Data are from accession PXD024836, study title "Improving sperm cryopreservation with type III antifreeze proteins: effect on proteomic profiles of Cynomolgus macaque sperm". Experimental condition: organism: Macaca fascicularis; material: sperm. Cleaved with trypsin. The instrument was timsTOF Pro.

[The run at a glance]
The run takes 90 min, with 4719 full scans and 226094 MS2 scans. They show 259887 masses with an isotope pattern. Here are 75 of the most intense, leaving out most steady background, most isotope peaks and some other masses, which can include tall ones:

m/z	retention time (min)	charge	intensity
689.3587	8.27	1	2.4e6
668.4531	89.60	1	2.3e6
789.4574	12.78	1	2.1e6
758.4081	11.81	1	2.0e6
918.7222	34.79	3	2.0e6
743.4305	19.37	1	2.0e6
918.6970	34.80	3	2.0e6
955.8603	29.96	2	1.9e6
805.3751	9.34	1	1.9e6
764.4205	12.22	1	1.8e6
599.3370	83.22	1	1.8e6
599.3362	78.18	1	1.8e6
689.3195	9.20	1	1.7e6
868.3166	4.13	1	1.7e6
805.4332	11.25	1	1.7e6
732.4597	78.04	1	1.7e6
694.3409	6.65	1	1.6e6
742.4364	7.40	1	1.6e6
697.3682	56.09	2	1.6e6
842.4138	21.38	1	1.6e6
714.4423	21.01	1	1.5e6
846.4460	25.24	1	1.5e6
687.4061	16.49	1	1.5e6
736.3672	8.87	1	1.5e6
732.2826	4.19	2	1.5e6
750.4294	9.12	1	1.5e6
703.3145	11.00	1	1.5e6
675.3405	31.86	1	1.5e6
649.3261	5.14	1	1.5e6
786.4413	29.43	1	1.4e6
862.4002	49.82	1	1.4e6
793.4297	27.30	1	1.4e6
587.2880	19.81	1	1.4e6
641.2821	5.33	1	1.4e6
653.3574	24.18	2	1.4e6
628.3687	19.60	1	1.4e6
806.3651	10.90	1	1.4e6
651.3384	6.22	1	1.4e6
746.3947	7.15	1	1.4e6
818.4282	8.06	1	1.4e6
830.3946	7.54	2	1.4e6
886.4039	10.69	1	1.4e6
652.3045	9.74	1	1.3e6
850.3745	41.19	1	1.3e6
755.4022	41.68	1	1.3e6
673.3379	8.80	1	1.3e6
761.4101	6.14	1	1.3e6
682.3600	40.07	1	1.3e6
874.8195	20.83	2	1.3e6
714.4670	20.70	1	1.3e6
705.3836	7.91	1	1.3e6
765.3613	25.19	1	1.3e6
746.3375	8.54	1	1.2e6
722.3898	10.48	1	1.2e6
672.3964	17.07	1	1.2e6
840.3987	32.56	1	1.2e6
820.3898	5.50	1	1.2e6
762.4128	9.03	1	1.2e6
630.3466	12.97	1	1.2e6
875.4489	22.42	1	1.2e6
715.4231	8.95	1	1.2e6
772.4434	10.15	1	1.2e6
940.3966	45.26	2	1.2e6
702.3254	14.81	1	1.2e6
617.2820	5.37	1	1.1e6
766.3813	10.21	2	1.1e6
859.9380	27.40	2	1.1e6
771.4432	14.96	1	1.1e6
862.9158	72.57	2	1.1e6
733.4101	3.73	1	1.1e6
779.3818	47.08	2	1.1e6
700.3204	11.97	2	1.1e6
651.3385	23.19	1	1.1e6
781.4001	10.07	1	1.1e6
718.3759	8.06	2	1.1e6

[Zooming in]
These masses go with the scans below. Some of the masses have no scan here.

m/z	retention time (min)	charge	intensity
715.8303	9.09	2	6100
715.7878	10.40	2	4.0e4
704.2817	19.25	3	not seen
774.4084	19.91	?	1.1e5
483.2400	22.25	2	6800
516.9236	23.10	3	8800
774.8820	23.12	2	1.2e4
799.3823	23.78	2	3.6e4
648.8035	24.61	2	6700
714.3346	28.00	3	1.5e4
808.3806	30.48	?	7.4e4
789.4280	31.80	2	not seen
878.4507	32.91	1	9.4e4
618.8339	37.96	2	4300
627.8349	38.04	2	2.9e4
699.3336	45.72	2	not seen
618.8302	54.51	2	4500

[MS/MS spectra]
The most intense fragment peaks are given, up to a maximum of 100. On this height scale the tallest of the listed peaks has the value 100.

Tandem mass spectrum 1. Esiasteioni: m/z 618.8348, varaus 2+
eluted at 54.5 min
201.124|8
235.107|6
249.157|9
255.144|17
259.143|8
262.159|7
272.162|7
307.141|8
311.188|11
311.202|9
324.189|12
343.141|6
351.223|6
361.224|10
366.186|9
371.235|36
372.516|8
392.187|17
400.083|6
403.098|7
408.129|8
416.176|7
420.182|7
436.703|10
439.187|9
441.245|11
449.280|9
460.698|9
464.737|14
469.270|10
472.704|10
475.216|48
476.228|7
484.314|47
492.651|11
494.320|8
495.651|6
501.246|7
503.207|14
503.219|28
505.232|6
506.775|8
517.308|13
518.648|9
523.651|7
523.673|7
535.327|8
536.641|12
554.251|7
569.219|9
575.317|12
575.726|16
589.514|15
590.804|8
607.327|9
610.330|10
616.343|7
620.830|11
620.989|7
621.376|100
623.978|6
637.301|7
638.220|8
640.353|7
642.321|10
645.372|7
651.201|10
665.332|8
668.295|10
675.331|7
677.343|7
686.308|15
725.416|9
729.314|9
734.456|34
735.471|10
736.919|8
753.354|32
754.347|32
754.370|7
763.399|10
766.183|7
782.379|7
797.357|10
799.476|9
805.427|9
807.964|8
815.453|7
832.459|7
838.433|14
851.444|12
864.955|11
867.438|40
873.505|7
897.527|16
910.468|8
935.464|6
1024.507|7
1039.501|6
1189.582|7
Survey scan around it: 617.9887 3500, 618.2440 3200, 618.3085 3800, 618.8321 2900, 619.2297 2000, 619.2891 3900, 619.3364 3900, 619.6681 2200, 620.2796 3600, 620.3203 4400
Assignment: [Glu->pyro-Glu]-ELDYIHIVPR
Match confidence: likely
Annotated peaks:
mz,ion
255.14,y2-NH3
311.19,y5++
371.24,y3
475.22,a4
484.31,y4
503.22,b4
506.78,y8++
610.33,prec-NH3++
621.38,y5
734.46,y6
753.35,b6
897.53,y7

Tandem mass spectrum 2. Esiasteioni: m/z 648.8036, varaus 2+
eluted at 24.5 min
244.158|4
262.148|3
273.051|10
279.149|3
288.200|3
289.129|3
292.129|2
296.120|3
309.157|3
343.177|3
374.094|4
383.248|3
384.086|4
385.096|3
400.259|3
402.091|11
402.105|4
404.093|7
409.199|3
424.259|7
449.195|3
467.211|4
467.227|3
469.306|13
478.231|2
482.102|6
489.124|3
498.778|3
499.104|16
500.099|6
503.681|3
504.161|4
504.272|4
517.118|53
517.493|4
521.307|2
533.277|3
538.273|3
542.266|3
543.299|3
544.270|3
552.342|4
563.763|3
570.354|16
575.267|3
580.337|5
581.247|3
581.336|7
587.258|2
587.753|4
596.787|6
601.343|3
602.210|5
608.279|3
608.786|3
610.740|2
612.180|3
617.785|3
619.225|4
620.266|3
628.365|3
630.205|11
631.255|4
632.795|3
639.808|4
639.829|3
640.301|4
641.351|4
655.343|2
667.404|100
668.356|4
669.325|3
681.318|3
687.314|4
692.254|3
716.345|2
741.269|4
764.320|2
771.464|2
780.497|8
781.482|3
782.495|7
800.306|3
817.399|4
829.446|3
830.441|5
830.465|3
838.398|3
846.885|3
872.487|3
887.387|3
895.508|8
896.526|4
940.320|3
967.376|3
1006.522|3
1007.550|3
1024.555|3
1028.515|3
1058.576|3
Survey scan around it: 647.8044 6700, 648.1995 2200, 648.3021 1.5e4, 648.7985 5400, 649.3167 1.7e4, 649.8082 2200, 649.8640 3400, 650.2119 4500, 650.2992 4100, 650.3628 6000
Assignment: C[Pyro-carbamidomethyl]EEDLPTPKPK
Match confidence: likely
Annotated peaks:
mz,ion
273.05,b2
374.09,a3
384.09,b3-H2O
402.09,b3
469.31,y4
489.12,a4
499.10,b4-H2O
504.27,y9-NH3++
517.12,b4
552.34,y5-H2O
570.35,y5
602.21,a5
630.21,b5
667.40,y6
780.50,y7
895.51,y8
1024.56,y9

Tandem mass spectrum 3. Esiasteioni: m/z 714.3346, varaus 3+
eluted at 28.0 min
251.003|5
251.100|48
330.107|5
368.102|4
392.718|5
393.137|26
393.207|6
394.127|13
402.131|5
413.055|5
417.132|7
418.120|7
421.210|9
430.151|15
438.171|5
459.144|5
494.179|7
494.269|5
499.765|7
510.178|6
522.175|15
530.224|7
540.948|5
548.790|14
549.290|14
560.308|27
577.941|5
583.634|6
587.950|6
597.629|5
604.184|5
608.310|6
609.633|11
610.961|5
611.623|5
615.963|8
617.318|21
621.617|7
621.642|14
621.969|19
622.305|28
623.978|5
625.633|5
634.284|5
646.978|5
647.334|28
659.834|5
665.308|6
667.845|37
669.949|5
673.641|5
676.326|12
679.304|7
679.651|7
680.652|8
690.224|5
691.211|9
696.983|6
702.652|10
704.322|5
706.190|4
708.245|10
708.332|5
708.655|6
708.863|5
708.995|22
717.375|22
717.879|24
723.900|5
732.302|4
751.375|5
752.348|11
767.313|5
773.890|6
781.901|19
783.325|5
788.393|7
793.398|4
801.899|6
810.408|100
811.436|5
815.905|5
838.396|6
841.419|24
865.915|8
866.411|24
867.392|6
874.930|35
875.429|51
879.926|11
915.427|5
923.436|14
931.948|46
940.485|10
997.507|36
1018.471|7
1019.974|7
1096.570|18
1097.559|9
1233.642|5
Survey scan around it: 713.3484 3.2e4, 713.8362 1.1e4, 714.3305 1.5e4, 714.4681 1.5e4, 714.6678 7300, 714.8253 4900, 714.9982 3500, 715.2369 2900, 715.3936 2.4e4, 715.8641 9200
Assignment: DYNEGEVTHVGVGHSGNITR
Match confidence: confident
Annotated peaks:
mz,ion
251.10,a2
393.14,b3
421.21,y8++
430.15,internal NEGE
494.18,a4
522.18,b4
548.79,y11++
549.29,y11++ M+1
560.31,y5
608.31,y12-H2O++
617.32,y12++
647.33,y6
667.85,y13++
679.30,b13++
690.22,b6-H2O
691.21,b6-NH3
708.25,b6
708.33,prec-H2O+++
708.66,prec-NH3+++
708.86,y14-NH3++
717.38,y14++
717.88,y14++ M+1
781.90,y15++
801.90,y16-NH3++
810.41,y16++
841.42,y8
865.92,y17-H2O++
866.41,y17-NH3++
874.93,y17++
875.43,y17++ M+1
923.44,y18-NH3++
931.95,y18++
940.49,y9
997.51,y10
1096.57,y11
1233.64,y12

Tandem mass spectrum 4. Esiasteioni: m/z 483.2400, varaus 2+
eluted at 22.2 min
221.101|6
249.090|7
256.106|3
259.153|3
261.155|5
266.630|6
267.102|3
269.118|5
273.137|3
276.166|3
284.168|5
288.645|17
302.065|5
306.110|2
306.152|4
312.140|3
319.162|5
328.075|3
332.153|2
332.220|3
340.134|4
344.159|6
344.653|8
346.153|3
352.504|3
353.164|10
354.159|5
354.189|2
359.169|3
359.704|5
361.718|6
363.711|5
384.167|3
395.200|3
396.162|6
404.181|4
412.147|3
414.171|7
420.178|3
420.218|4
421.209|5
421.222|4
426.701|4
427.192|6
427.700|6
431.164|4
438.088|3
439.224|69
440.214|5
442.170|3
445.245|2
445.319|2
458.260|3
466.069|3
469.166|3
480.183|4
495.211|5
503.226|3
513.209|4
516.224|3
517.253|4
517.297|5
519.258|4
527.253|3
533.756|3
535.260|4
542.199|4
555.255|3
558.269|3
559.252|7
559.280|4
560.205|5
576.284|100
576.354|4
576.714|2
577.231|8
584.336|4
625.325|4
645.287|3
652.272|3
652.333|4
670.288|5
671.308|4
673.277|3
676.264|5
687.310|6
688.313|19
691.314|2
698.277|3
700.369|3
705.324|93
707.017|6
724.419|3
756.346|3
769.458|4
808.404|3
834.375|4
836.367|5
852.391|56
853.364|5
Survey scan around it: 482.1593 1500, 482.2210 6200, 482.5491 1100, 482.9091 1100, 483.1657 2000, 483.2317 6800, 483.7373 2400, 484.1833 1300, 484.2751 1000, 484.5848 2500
Assignment: LFEHYTR
Match confidence: probable
Annotated peaks:
mz,ion
261.16,b2
276.17,y2
288.65,y4++
344.16,y5-H2O++
344.65,y5-NH3++
353.16,y5++
396.16,internal FEH-H2O
414.17,internal FEH
421.22,y3-H2O
426.70,y6++
439.22,y3
527.25,b4
558.27,y4-H2O
559.25,y4-NH3
576.28,y4
577.23,internal FEHY
687.31,y5-H2O
688.31,y5-NH3
705.32,y5
834.38,y6-H2O
852.39,y6

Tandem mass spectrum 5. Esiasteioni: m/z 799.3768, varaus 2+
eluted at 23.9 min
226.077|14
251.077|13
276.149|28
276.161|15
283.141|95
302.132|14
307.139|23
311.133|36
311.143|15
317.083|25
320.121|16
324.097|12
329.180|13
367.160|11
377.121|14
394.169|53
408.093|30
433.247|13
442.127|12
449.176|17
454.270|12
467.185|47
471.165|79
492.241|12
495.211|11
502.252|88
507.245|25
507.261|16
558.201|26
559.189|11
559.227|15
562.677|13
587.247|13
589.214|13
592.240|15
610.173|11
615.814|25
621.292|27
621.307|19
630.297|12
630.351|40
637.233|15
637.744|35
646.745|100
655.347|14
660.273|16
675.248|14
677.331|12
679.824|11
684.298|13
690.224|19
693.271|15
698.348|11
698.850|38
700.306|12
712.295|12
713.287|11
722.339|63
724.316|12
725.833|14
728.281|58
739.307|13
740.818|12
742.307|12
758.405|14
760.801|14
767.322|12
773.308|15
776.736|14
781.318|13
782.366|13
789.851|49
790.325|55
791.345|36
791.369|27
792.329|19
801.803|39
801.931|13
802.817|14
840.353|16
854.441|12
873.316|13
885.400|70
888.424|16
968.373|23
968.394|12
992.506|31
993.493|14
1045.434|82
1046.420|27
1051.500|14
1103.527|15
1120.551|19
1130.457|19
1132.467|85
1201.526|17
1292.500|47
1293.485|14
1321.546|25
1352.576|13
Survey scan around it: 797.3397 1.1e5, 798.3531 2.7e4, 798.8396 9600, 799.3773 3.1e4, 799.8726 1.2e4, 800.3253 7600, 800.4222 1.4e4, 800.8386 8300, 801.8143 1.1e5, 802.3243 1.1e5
Assignment: SDFQQSFQKPETR
Match confidence: probable
Annotated peaks:
mz,ion
276.16,y2
502.25,y4
589.21,b5-NH3
615.81,y10-H2O++
630.35,y5
693.27,b6
698.35,y11++
758.41,y6
840.35,b7
968.39,b8
992.51,y8
1103.53,y9-NH3
1120.55,y9

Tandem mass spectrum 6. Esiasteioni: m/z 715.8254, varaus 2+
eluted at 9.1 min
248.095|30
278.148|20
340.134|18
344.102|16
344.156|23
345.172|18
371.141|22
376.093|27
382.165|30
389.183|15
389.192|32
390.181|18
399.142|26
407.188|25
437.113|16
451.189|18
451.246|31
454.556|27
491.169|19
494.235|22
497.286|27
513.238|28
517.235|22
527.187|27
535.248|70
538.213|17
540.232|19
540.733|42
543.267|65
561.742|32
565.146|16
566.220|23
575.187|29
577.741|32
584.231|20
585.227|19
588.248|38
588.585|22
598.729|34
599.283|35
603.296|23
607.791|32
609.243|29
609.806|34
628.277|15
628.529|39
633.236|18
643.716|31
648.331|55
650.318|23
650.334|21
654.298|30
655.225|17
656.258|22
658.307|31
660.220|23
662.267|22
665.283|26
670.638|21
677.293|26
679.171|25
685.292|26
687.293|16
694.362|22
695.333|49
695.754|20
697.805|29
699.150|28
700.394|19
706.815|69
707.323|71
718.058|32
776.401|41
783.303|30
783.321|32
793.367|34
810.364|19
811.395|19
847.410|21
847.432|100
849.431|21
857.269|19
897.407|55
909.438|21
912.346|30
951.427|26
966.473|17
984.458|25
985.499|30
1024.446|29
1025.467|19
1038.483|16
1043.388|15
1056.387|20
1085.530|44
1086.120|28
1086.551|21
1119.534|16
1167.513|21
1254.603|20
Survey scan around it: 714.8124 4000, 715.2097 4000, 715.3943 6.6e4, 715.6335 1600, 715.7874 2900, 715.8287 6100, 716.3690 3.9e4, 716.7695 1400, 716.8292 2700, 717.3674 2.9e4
Assignment: DTETHAQLQEMK
Match confidence: confident
Annotated peaks:
mz,ion
278.15,y2
389.18,y3-H2O
407.19,y3
517.24,y4-H2O
535.25,y4
543.27,y9++
566.22,b5-H2O
584.23,b5
599.28,y10-NH3++
607.79,y10++
648.33,y5
658.31,y11++
706.82,prec-H2O++
707.32,prec-NH3++
776.40,y6
783.32,b7
847.43,y7
966.47,y8-H2O
1024.45,b9
1085.53,y9

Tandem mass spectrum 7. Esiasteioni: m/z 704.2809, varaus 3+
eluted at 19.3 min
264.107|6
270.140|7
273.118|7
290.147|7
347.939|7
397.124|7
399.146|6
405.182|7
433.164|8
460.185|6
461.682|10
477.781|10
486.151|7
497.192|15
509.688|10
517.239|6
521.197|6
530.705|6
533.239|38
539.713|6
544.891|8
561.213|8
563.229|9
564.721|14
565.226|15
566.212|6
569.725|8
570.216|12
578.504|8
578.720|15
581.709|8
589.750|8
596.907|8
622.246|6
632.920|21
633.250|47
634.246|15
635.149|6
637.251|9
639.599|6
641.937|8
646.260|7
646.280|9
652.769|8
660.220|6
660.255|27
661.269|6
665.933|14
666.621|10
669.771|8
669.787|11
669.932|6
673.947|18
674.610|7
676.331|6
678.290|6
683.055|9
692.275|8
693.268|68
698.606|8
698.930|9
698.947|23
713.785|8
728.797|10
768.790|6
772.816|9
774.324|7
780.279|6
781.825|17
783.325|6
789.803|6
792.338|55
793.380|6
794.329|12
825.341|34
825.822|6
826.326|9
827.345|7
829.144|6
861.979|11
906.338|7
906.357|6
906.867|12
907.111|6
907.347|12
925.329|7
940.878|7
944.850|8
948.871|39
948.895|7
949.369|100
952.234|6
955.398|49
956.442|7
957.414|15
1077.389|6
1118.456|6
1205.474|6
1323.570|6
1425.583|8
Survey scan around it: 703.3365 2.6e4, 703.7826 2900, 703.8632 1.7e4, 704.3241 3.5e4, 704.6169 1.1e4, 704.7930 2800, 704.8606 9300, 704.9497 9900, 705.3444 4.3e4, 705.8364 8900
Assignment: DVSC[Carbamidomethyl]SHSHT[Dehydrated]YYVC[Carbamidomethyl]GWDR
Match confidence: likely
Lower-ranked matches: DVSC[Carbamidomethyl]SHS[Dehydrated]HTYYVC[Carbamidomethyl]GWDR - unlikely
Annotated peaks for the leading candidate:
mz,ion
273.12,y2-NH3
290.15,y2
497.19,b9++
533.24,y4
569.73,b10-H2O++
578.72,b10++
632.92,y15+++
660.26,b11++
661.27,y10-NH3++
669.79,y10++
693.27,y5
698.61,prec-NH3+++
772.82,y12-H2O++
774.32,y6-H2O
781.83,y12++
789.80,b13++
792.34,y6
825.34,y13++
948.87,y15++
955.40,y7
1118.46,y8
1425.58,y11

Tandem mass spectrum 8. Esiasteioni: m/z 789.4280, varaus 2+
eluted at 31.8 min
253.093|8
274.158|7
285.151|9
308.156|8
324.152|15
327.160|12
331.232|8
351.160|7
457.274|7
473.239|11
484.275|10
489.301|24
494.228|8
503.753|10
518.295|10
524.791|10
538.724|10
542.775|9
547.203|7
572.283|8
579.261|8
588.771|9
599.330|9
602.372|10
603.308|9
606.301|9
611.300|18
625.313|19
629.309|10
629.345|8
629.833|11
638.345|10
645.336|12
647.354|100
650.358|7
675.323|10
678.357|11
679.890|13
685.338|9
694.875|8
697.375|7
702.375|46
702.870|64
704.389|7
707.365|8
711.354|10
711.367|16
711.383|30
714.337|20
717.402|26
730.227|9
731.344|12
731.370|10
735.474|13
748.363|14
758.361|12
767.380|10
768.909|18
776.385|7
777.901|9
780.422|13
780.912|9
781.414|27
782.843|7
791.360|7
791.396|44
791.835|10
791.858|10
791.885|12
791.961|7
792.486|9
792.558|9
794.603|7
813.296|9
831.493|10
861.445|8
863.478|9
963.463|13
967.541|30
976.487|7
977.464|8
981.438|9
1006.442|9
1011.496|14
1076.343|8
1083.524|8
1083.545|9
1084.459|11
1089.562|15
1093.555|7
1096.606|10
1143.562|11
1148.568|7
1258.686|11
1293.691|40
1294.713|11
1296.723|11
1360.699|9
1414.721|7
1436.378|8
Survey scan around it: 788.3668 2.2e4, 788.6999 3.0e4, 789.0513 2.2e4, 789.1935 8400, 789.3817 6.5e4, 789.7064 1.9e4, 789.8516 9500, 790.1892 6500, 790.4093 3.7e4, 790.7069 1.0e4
Assignment: GVQPTQHLDISALAK
Match confidence: confident
Annotated peaks:
mz,ion
285.15,b3
327.16,internal QPT
331.23,y3
484.28,y9++
489.30,y5
494.23,internal QHLD
602.37,y6
611.30,b6
638.35,y12-H2O++
647.35,y12++
702.38,y13-H2O++
702.87,y13-NH3++
707.37,b14-H2O++
711.38,y13++
717.40,y7
731.34,b7-NH3
748.36,b7
780.42,prec-H2O++
780.91,prec-NH3++
861.45,b8
967.54,y9
976.49,b9
1089.56,b10
1293.69,y12
1360.70,b13
1414.72,b14-NH3

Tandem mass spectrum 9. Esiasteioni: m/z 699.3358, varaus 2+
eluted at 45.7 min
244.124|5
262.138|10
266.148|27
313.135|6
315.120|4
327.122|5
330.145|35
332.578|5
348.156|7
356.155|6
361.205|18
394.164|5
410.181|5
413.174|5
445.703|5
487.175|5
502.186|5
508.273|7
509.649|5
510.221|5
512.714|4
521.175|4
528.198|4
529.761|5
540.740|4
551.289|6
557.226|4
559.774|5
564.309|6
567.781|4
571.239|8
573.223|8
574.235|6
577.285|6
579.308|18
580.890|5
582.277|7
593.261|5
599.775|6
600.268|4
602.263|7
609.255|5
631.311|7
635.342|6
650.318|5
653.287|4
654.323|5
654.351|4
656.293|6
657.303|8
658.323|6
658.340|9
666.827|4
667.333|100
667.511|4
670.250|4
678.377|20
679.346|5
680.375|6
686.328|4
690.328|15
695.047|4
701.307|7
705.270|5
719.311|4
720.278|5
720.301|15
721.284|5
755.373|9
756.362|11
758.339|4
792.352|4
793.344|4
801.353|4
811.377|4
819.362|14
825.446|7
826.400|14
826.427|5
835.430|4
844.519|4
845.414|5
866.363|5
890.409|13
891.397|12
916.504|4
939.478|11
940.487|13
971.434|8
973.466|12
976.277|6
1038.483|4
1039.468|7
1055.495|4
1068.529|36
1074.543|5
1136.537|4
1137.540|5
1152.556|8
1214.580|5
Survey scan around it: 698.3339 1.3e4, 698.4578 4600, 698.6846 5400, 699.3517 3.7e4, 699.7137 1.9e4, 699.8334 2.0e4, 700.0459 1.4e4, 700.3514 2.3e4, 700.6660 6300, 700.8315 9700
Assignment: T[Dehydrated]VM[Oxidation]ENFVAFVDK
Match confidence: probable
Annotated peaks:
mz,ion
244.12,y2-H2O
262.14,y2
266.15,b3-CH4SO
330.15,b3
361.21,y3
508.27,y4
573.22,b5
579.31,y5
599.78,y10-NH3++
678.38,y6
690.33,prec-H2O++
720.30,b6
801.35,b7-H2O
819.36,b7
825.45,y7
826.40,b8-CH4SO
890.41,b8
939.48,y8
940.49,y8 M+1
973.47,b9-CH4SO
1068.53,y9
1136.54,b10
1137.54,b10 M+1

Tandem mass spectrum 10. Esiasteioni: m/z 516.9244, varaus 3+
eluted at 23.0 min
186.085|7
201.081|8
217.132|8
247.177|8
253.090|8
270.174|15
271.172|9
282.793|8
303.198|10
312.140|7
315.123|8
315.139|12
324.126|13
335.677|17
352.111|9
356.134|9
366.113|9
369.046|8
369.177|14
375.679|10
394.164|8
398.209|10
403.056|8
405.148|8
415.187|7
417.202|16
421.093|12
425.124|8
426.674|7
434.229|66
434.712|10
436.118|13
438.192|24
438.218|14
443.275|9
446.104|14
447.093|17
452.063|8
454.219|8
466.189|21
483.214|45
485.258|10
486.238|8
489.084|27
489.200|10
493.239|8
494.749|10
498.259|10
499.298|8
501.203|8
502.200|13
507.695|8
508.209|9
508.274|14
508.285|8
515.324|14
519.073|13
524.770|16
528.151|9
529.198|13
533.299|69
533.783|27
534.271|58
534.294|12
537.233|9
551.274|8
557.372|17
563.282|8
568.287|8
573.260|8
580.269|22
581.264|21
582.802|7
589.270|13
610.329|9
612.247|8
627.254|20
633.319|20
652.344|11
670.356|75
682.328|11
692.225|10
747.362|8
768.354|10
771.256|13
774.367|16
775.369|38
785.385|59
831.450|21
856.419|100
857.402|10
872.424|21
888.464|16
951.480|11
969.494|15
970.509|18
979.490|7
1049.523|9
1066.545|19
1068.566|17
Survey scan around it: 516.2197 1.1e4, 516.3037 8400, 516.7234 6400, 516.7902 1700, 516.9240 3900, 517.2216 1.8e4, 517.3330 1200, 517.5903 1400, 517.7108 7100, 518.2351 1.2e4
Assignment: PAEANPLADHVSATR
Match confidence: confident
Annotated peaks:
mz,ion
324.13,internal ADH
335.68,y6++
369.18,b4
417.20,y4-NH3
434.23,y4
466.19,b5-NH3
483.21,b5
485.26,y9++
524.77,y10-H2O++
533.30,y5
533.78,y10++
580.27,b6
652.34,y6-H2O
670.36,y6
682.33,y13-NH3++
747.36,b8-NH3
768.35,y7-NH3
785.39,y7
856.42,y8
951.48,y9-H2O
969.49,y9
1049.52,y10-NH3
1066.55,y10

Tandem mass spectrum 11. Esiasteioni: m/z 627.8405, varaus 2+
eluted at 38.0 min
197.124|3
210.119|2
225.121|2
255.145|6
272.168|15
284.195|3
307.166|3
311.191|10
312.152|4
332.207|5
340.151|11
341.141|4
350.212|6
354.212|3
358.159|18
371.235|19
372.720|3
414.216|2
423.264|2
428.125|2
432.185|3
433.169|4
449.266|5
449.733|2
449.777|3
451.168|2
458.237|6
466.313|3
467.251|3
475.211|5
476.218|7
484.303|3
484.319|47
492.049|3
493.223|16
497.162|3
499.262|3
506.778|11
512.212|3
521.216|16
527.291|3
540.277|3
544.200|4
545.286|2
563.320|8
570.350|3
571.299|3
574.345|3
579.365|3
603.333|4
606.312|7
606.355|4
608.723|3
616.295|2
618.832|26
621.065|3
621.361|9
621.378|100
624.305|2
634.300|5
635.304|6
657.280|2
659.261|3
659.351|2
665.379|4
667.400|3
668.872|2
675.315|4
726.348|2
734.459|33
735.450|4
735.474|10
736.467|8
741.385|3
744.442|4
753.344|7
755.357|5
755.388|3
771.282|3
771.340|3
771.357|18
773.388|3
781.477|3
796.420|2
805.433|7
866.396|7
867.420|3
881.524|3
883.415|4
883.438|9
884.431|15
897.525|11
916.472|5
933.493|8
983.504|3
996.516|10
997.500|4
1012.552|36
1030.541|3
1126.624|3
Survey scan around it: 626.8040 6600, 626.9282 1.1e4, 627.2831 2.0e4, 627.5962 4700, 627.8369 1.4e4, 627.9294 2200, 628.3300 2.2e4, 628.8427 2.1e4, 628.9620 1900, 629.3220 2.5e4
Assignment: ELDYIHIVPR
Match confidence: confident
Annotated peaks:
mz,ion
225.12,b2-H2O
255.15,y2-NH3
272.17,y2
311.19,y5++
340.15,b3-H2O
350.21,internal HIV
354.21,y3-NH3
358.16,b3
371.24,y3
449.27,y7++
484.32,y4
493.22,a4
506.78,y8++
521.22,b4
527.29,internal YIHI
563.32,y9++
606.31,a5
616.30,b5-H2O
618.83,prec-H2O++
621.38,y5
634.30,b5
734.46,y6
753.34,b6-H2O
771.36,b6
884.43,b7
897.53,y7
983.50,b8
1012.55,y8

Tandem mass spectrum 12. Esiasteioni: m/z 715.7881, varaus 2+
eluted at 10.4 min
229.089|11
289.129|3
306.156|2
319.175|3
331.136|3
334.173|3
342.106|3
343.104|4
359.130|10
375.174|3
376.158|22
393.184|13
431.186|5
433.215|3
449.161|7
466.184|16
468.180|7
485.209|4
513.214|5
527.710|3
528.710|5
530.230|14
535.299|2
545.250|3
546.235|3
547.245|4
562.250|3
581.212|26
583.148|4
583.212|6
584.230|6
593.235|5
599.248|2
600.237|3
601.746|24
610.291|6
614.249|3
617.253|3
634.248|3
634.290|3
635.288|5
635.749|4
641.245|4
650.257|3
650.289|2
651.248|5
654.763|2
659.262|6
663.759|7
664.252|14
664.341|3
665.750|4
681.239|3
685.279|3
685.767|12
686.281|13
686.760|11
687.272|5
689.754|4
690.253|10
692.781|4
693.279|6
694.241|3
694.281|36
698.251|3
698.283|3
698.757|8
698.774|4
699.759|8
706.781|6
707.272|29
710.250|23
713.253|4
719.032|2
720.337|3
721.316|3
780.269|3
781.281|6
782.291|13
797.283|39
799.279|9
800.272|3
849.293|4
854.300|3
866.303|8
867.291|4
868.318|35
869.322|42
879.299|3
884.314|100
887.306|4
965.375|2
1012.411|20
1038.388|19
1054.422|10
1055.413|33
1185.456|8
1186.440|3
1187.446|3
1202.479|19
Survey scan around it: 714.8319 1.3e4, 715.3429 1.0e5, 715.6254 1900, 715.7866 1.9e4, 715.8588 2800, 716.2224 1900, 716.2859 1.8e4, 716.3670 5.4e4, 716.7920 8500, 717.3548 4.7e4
Assignment: NNFK[Carbamyl]SSEDC[Carbamidomethyl]MR
Match confidence: probable
Annotated peaks:
mz,ion
229.09,b2
289.13,y2-NH3
306.16,y2
319.18,internal FK[Carbamyl]
359.13,b3-NH3
376.16,b3
433.22,internal NFK[Carbamyl]
449.16,y3-NH3
466.18,y3
530.23,b4-NH3
581.21,y4
593.24,y9-NH3++
601.75,y9++
634.29,b5
650.26,y10-NH3++
706.78,prec-H2O++
707.27,prec-NH3++
710.25,y5
721.32,b6
797.28,y6
866.30,y7-H2O
867.29,y7-NH3
884.31,y7
965.38,b8
1038.39,y8-NH3
1055.41,y8
1185.46,y9-NH3
1202.48,y9

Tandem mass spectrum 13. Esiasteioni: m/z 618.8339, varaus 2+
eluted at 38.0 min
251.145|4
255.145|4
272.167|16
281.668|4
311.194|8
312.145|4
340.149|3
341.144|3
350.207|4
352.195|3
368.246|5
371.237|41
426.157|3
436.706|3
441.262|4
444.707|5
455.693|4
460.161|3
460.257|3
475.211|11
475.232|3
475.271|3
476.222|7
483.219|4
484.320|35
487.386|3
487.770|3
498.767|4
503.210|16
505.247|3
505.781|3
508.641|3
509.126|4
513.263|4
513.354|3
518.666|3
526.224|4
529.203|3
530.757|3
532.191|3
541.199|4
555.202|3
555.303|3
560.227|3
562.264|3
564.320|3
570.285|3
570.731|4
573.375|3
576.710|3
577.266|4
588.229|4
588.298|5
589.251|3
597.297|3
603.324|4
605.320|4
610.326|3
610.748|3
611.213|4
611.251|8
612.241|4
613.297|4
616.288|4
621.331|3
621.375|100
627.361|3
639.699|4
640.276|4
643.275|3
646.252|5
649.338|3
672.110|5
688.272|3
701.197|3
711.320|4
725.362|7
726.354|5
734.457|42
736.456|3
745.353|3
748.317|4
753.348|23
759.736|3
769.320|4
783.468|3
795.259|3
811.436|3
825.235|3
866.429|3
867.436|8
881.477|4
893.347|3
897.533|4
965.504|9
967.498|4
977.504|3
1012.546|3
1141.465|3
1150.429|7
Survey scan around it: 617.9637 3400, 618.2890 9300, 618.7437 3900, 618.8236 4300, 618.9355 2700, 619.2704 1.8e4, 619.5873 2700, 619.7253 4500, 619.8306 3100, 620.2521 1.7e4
Relative to scan 11, the neutral mass is about 18.01 Da lighter. Shared peaks include scan 11's y2, y3, y4, y5, y5++, y6, y7 and y8. Moved by the same mass: that scan's b3 to 340.15, b4 to 503.21, b5 to 616.29, b6 to 753.35, b7 to 866.43.
Assignment: [Glu->pyro-Glu]-ELDYIHIVPR
Match confidence: likely
Annotated peaks:
mz,ion
255.15,y2-NH3
272.17,y2
311.19,y5++
340.15,b3
371.24,y3
475.21,a4
484.32,y4
503.21,b4
588.30,a5
610.33,prec-NH3++
616.29,b5
621.38,y5
734.46,y6
753.35,b6
866.43,b7
897.53,y7
965.50,b8
1012.55,y8

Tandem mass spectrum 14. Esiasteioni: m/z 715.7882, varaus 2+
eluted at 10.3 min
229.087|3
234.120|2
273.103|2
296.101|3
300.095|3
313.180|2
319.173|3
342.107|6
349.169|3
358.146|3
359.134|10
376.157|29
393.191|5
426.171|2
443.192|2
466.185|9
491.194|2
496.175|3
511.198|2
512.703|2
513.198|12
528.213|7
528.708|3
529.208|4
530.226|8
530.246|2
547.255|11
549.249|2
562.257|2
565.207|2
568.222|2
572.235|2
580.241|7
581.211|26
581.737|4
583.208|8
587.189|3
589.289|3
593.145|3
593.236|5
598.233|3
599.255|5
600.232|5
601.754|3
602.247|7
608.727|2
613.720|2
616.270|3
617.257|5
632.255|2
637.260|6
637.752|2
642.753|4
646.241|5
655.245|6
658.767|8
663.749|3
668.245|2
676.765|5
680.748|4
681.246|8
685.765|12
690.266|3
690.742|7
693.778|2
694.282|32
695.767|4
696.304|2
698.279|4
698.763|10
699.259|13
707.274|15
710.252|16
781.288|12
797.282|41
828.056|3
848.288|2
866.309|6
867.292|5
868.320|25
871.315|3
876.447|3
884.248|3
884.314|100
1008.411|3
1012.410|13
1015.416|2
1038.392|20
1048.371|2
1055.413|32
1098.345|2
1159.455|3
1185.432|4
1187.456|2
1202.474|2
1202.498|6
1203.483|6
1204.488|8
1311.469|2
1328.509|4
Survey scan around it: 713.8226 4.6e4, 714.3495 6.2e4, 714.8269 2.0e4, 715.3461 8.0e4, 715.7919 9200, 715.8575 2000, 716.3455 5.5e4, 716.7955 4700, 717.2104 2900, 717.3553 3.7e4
The same precursor as scan 12 and at about the same time. Recurring here: that scan's b3, y3, y4, y5, y6, y7, y8 and y9.
Assignment: NNFK[Carbamyl]SSEDC[Carbamidomethyl]MR
Match confidence: probable
Annotated peaks:
mz,ion
229.09,b2
319.17,internal FK[Carbamyl]
358.15,b3-H2O
359.13,b3-NH3
376.16,b3
466.19,y3
528.21,y8++
530.23,b4-NH3
547.26,b4
581.21,y4
593.24,y9-NH3++
617.26,b5-NH3
658.77,y10++
707.27,prec-NH3++
710.25,y5
797.28,y6
866.31,y7-H2O
867.29,y7-NH3
884.31,y7
1038.39,y8-NH3
1055.41,y8
1202.47,y9

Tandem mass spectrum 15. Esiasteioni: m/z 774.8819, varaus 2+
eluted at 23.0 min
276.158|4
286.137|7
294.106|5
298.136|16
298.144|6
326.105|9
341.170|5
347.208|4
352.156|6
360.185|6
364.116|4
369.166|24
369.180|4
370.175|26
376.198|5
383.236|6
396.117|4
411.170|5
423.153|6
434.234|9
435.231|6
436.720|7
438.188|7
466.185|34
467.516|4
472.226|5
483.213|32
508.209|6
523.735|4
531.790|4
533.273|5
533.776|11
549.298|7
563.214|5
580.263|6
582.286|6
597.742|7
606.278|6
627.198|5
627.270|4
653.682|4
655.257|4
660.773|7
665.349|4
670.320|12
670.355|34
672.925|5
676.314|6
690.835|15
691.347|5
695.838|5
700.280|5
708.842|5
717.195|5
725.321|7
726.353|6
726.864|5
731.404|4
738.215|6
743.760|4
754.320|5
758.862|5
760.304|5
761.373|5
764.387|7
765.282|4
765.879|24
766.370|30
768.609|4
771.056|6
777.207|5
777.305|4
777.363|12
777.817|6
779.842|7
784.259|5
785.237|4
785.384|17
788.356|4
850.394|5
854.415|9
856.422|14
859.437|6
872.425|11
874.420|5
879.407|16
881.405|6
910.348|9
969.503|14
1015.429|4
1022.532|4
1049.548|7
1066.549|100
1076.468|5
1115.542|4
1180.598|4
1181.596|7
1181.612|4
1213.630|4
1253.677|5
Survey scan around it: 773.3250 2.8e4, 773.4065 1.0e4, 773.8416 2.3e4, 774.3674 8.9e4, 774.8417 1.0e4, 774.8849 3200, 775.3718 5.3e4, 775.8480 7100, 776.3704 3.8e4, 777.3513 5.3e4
Same neutral mass as scan 10, at another charge and at about the same time. The peaks in common include that scan's b6, y4, y6, y7, y8, y9, y10 and y10++.
Assignment: PAEANPLADHVSATR
Match confidence: confident
Annotated peaks:
mz,ion
276.16,y2
298.14,b3
347.21,y3
352.16,internal DHV
369.18,b4
434.23,y4
466.19,b5-NH3
483.21,b5
533.78,y10++
580.26,b6
582.29,y11-NH3++
670.36,y6
676.31,b7-NH3
690.84,y13++
726.35,y14++
764.39,b8
765.88,prec-H2O++
766.37,prec-NH3++
785.38,y7
856.42,y8
879.41,b9
969.50,y9
1049.55,y10-NH3
1066.55,y10
1115.54,b11
1180.60,y11

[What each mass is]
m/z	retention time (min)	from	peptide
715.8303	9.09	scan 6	DTETHAQLQEMK
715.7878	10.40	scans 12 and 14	NNFK[Carbamyl]SSEDC[Carbamidomethyl]MR
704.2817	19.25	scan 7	DVSC[Carbamidomethyl]SHSHT[Dehydrated]YYVC[Carbamidomethyl]GWDR (site uncertain)
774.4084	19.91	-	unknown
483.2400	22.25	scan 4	LFEHYTR
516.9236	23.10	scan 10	PAEANPLADHVSATR
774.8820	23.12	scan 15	PAEANPLADHVSATR
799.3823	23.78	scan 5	SDFQQSFQKPETR
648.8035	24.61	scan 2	C[Pyro-carbamidomethyl]EEDLPTPKPK (uncertain)
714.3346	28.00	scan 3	DYNEGEVTHVGVGHSGNITR
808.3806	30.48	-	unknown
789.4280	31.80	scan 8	GVQPTQHLDISALAK
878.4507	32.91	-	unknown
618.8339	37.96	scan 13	[Glu->pyro-Glu]-ELDYIHIVPR (uncertain)
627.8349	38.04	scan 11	ELDYIHIVPR
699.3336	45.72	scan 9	T[Dehydrated]VM[Oxidation]ENFVAFVDK
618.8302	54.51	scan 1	[Glu->pyro-Glu]-ELDYIHIVPR (uncertain)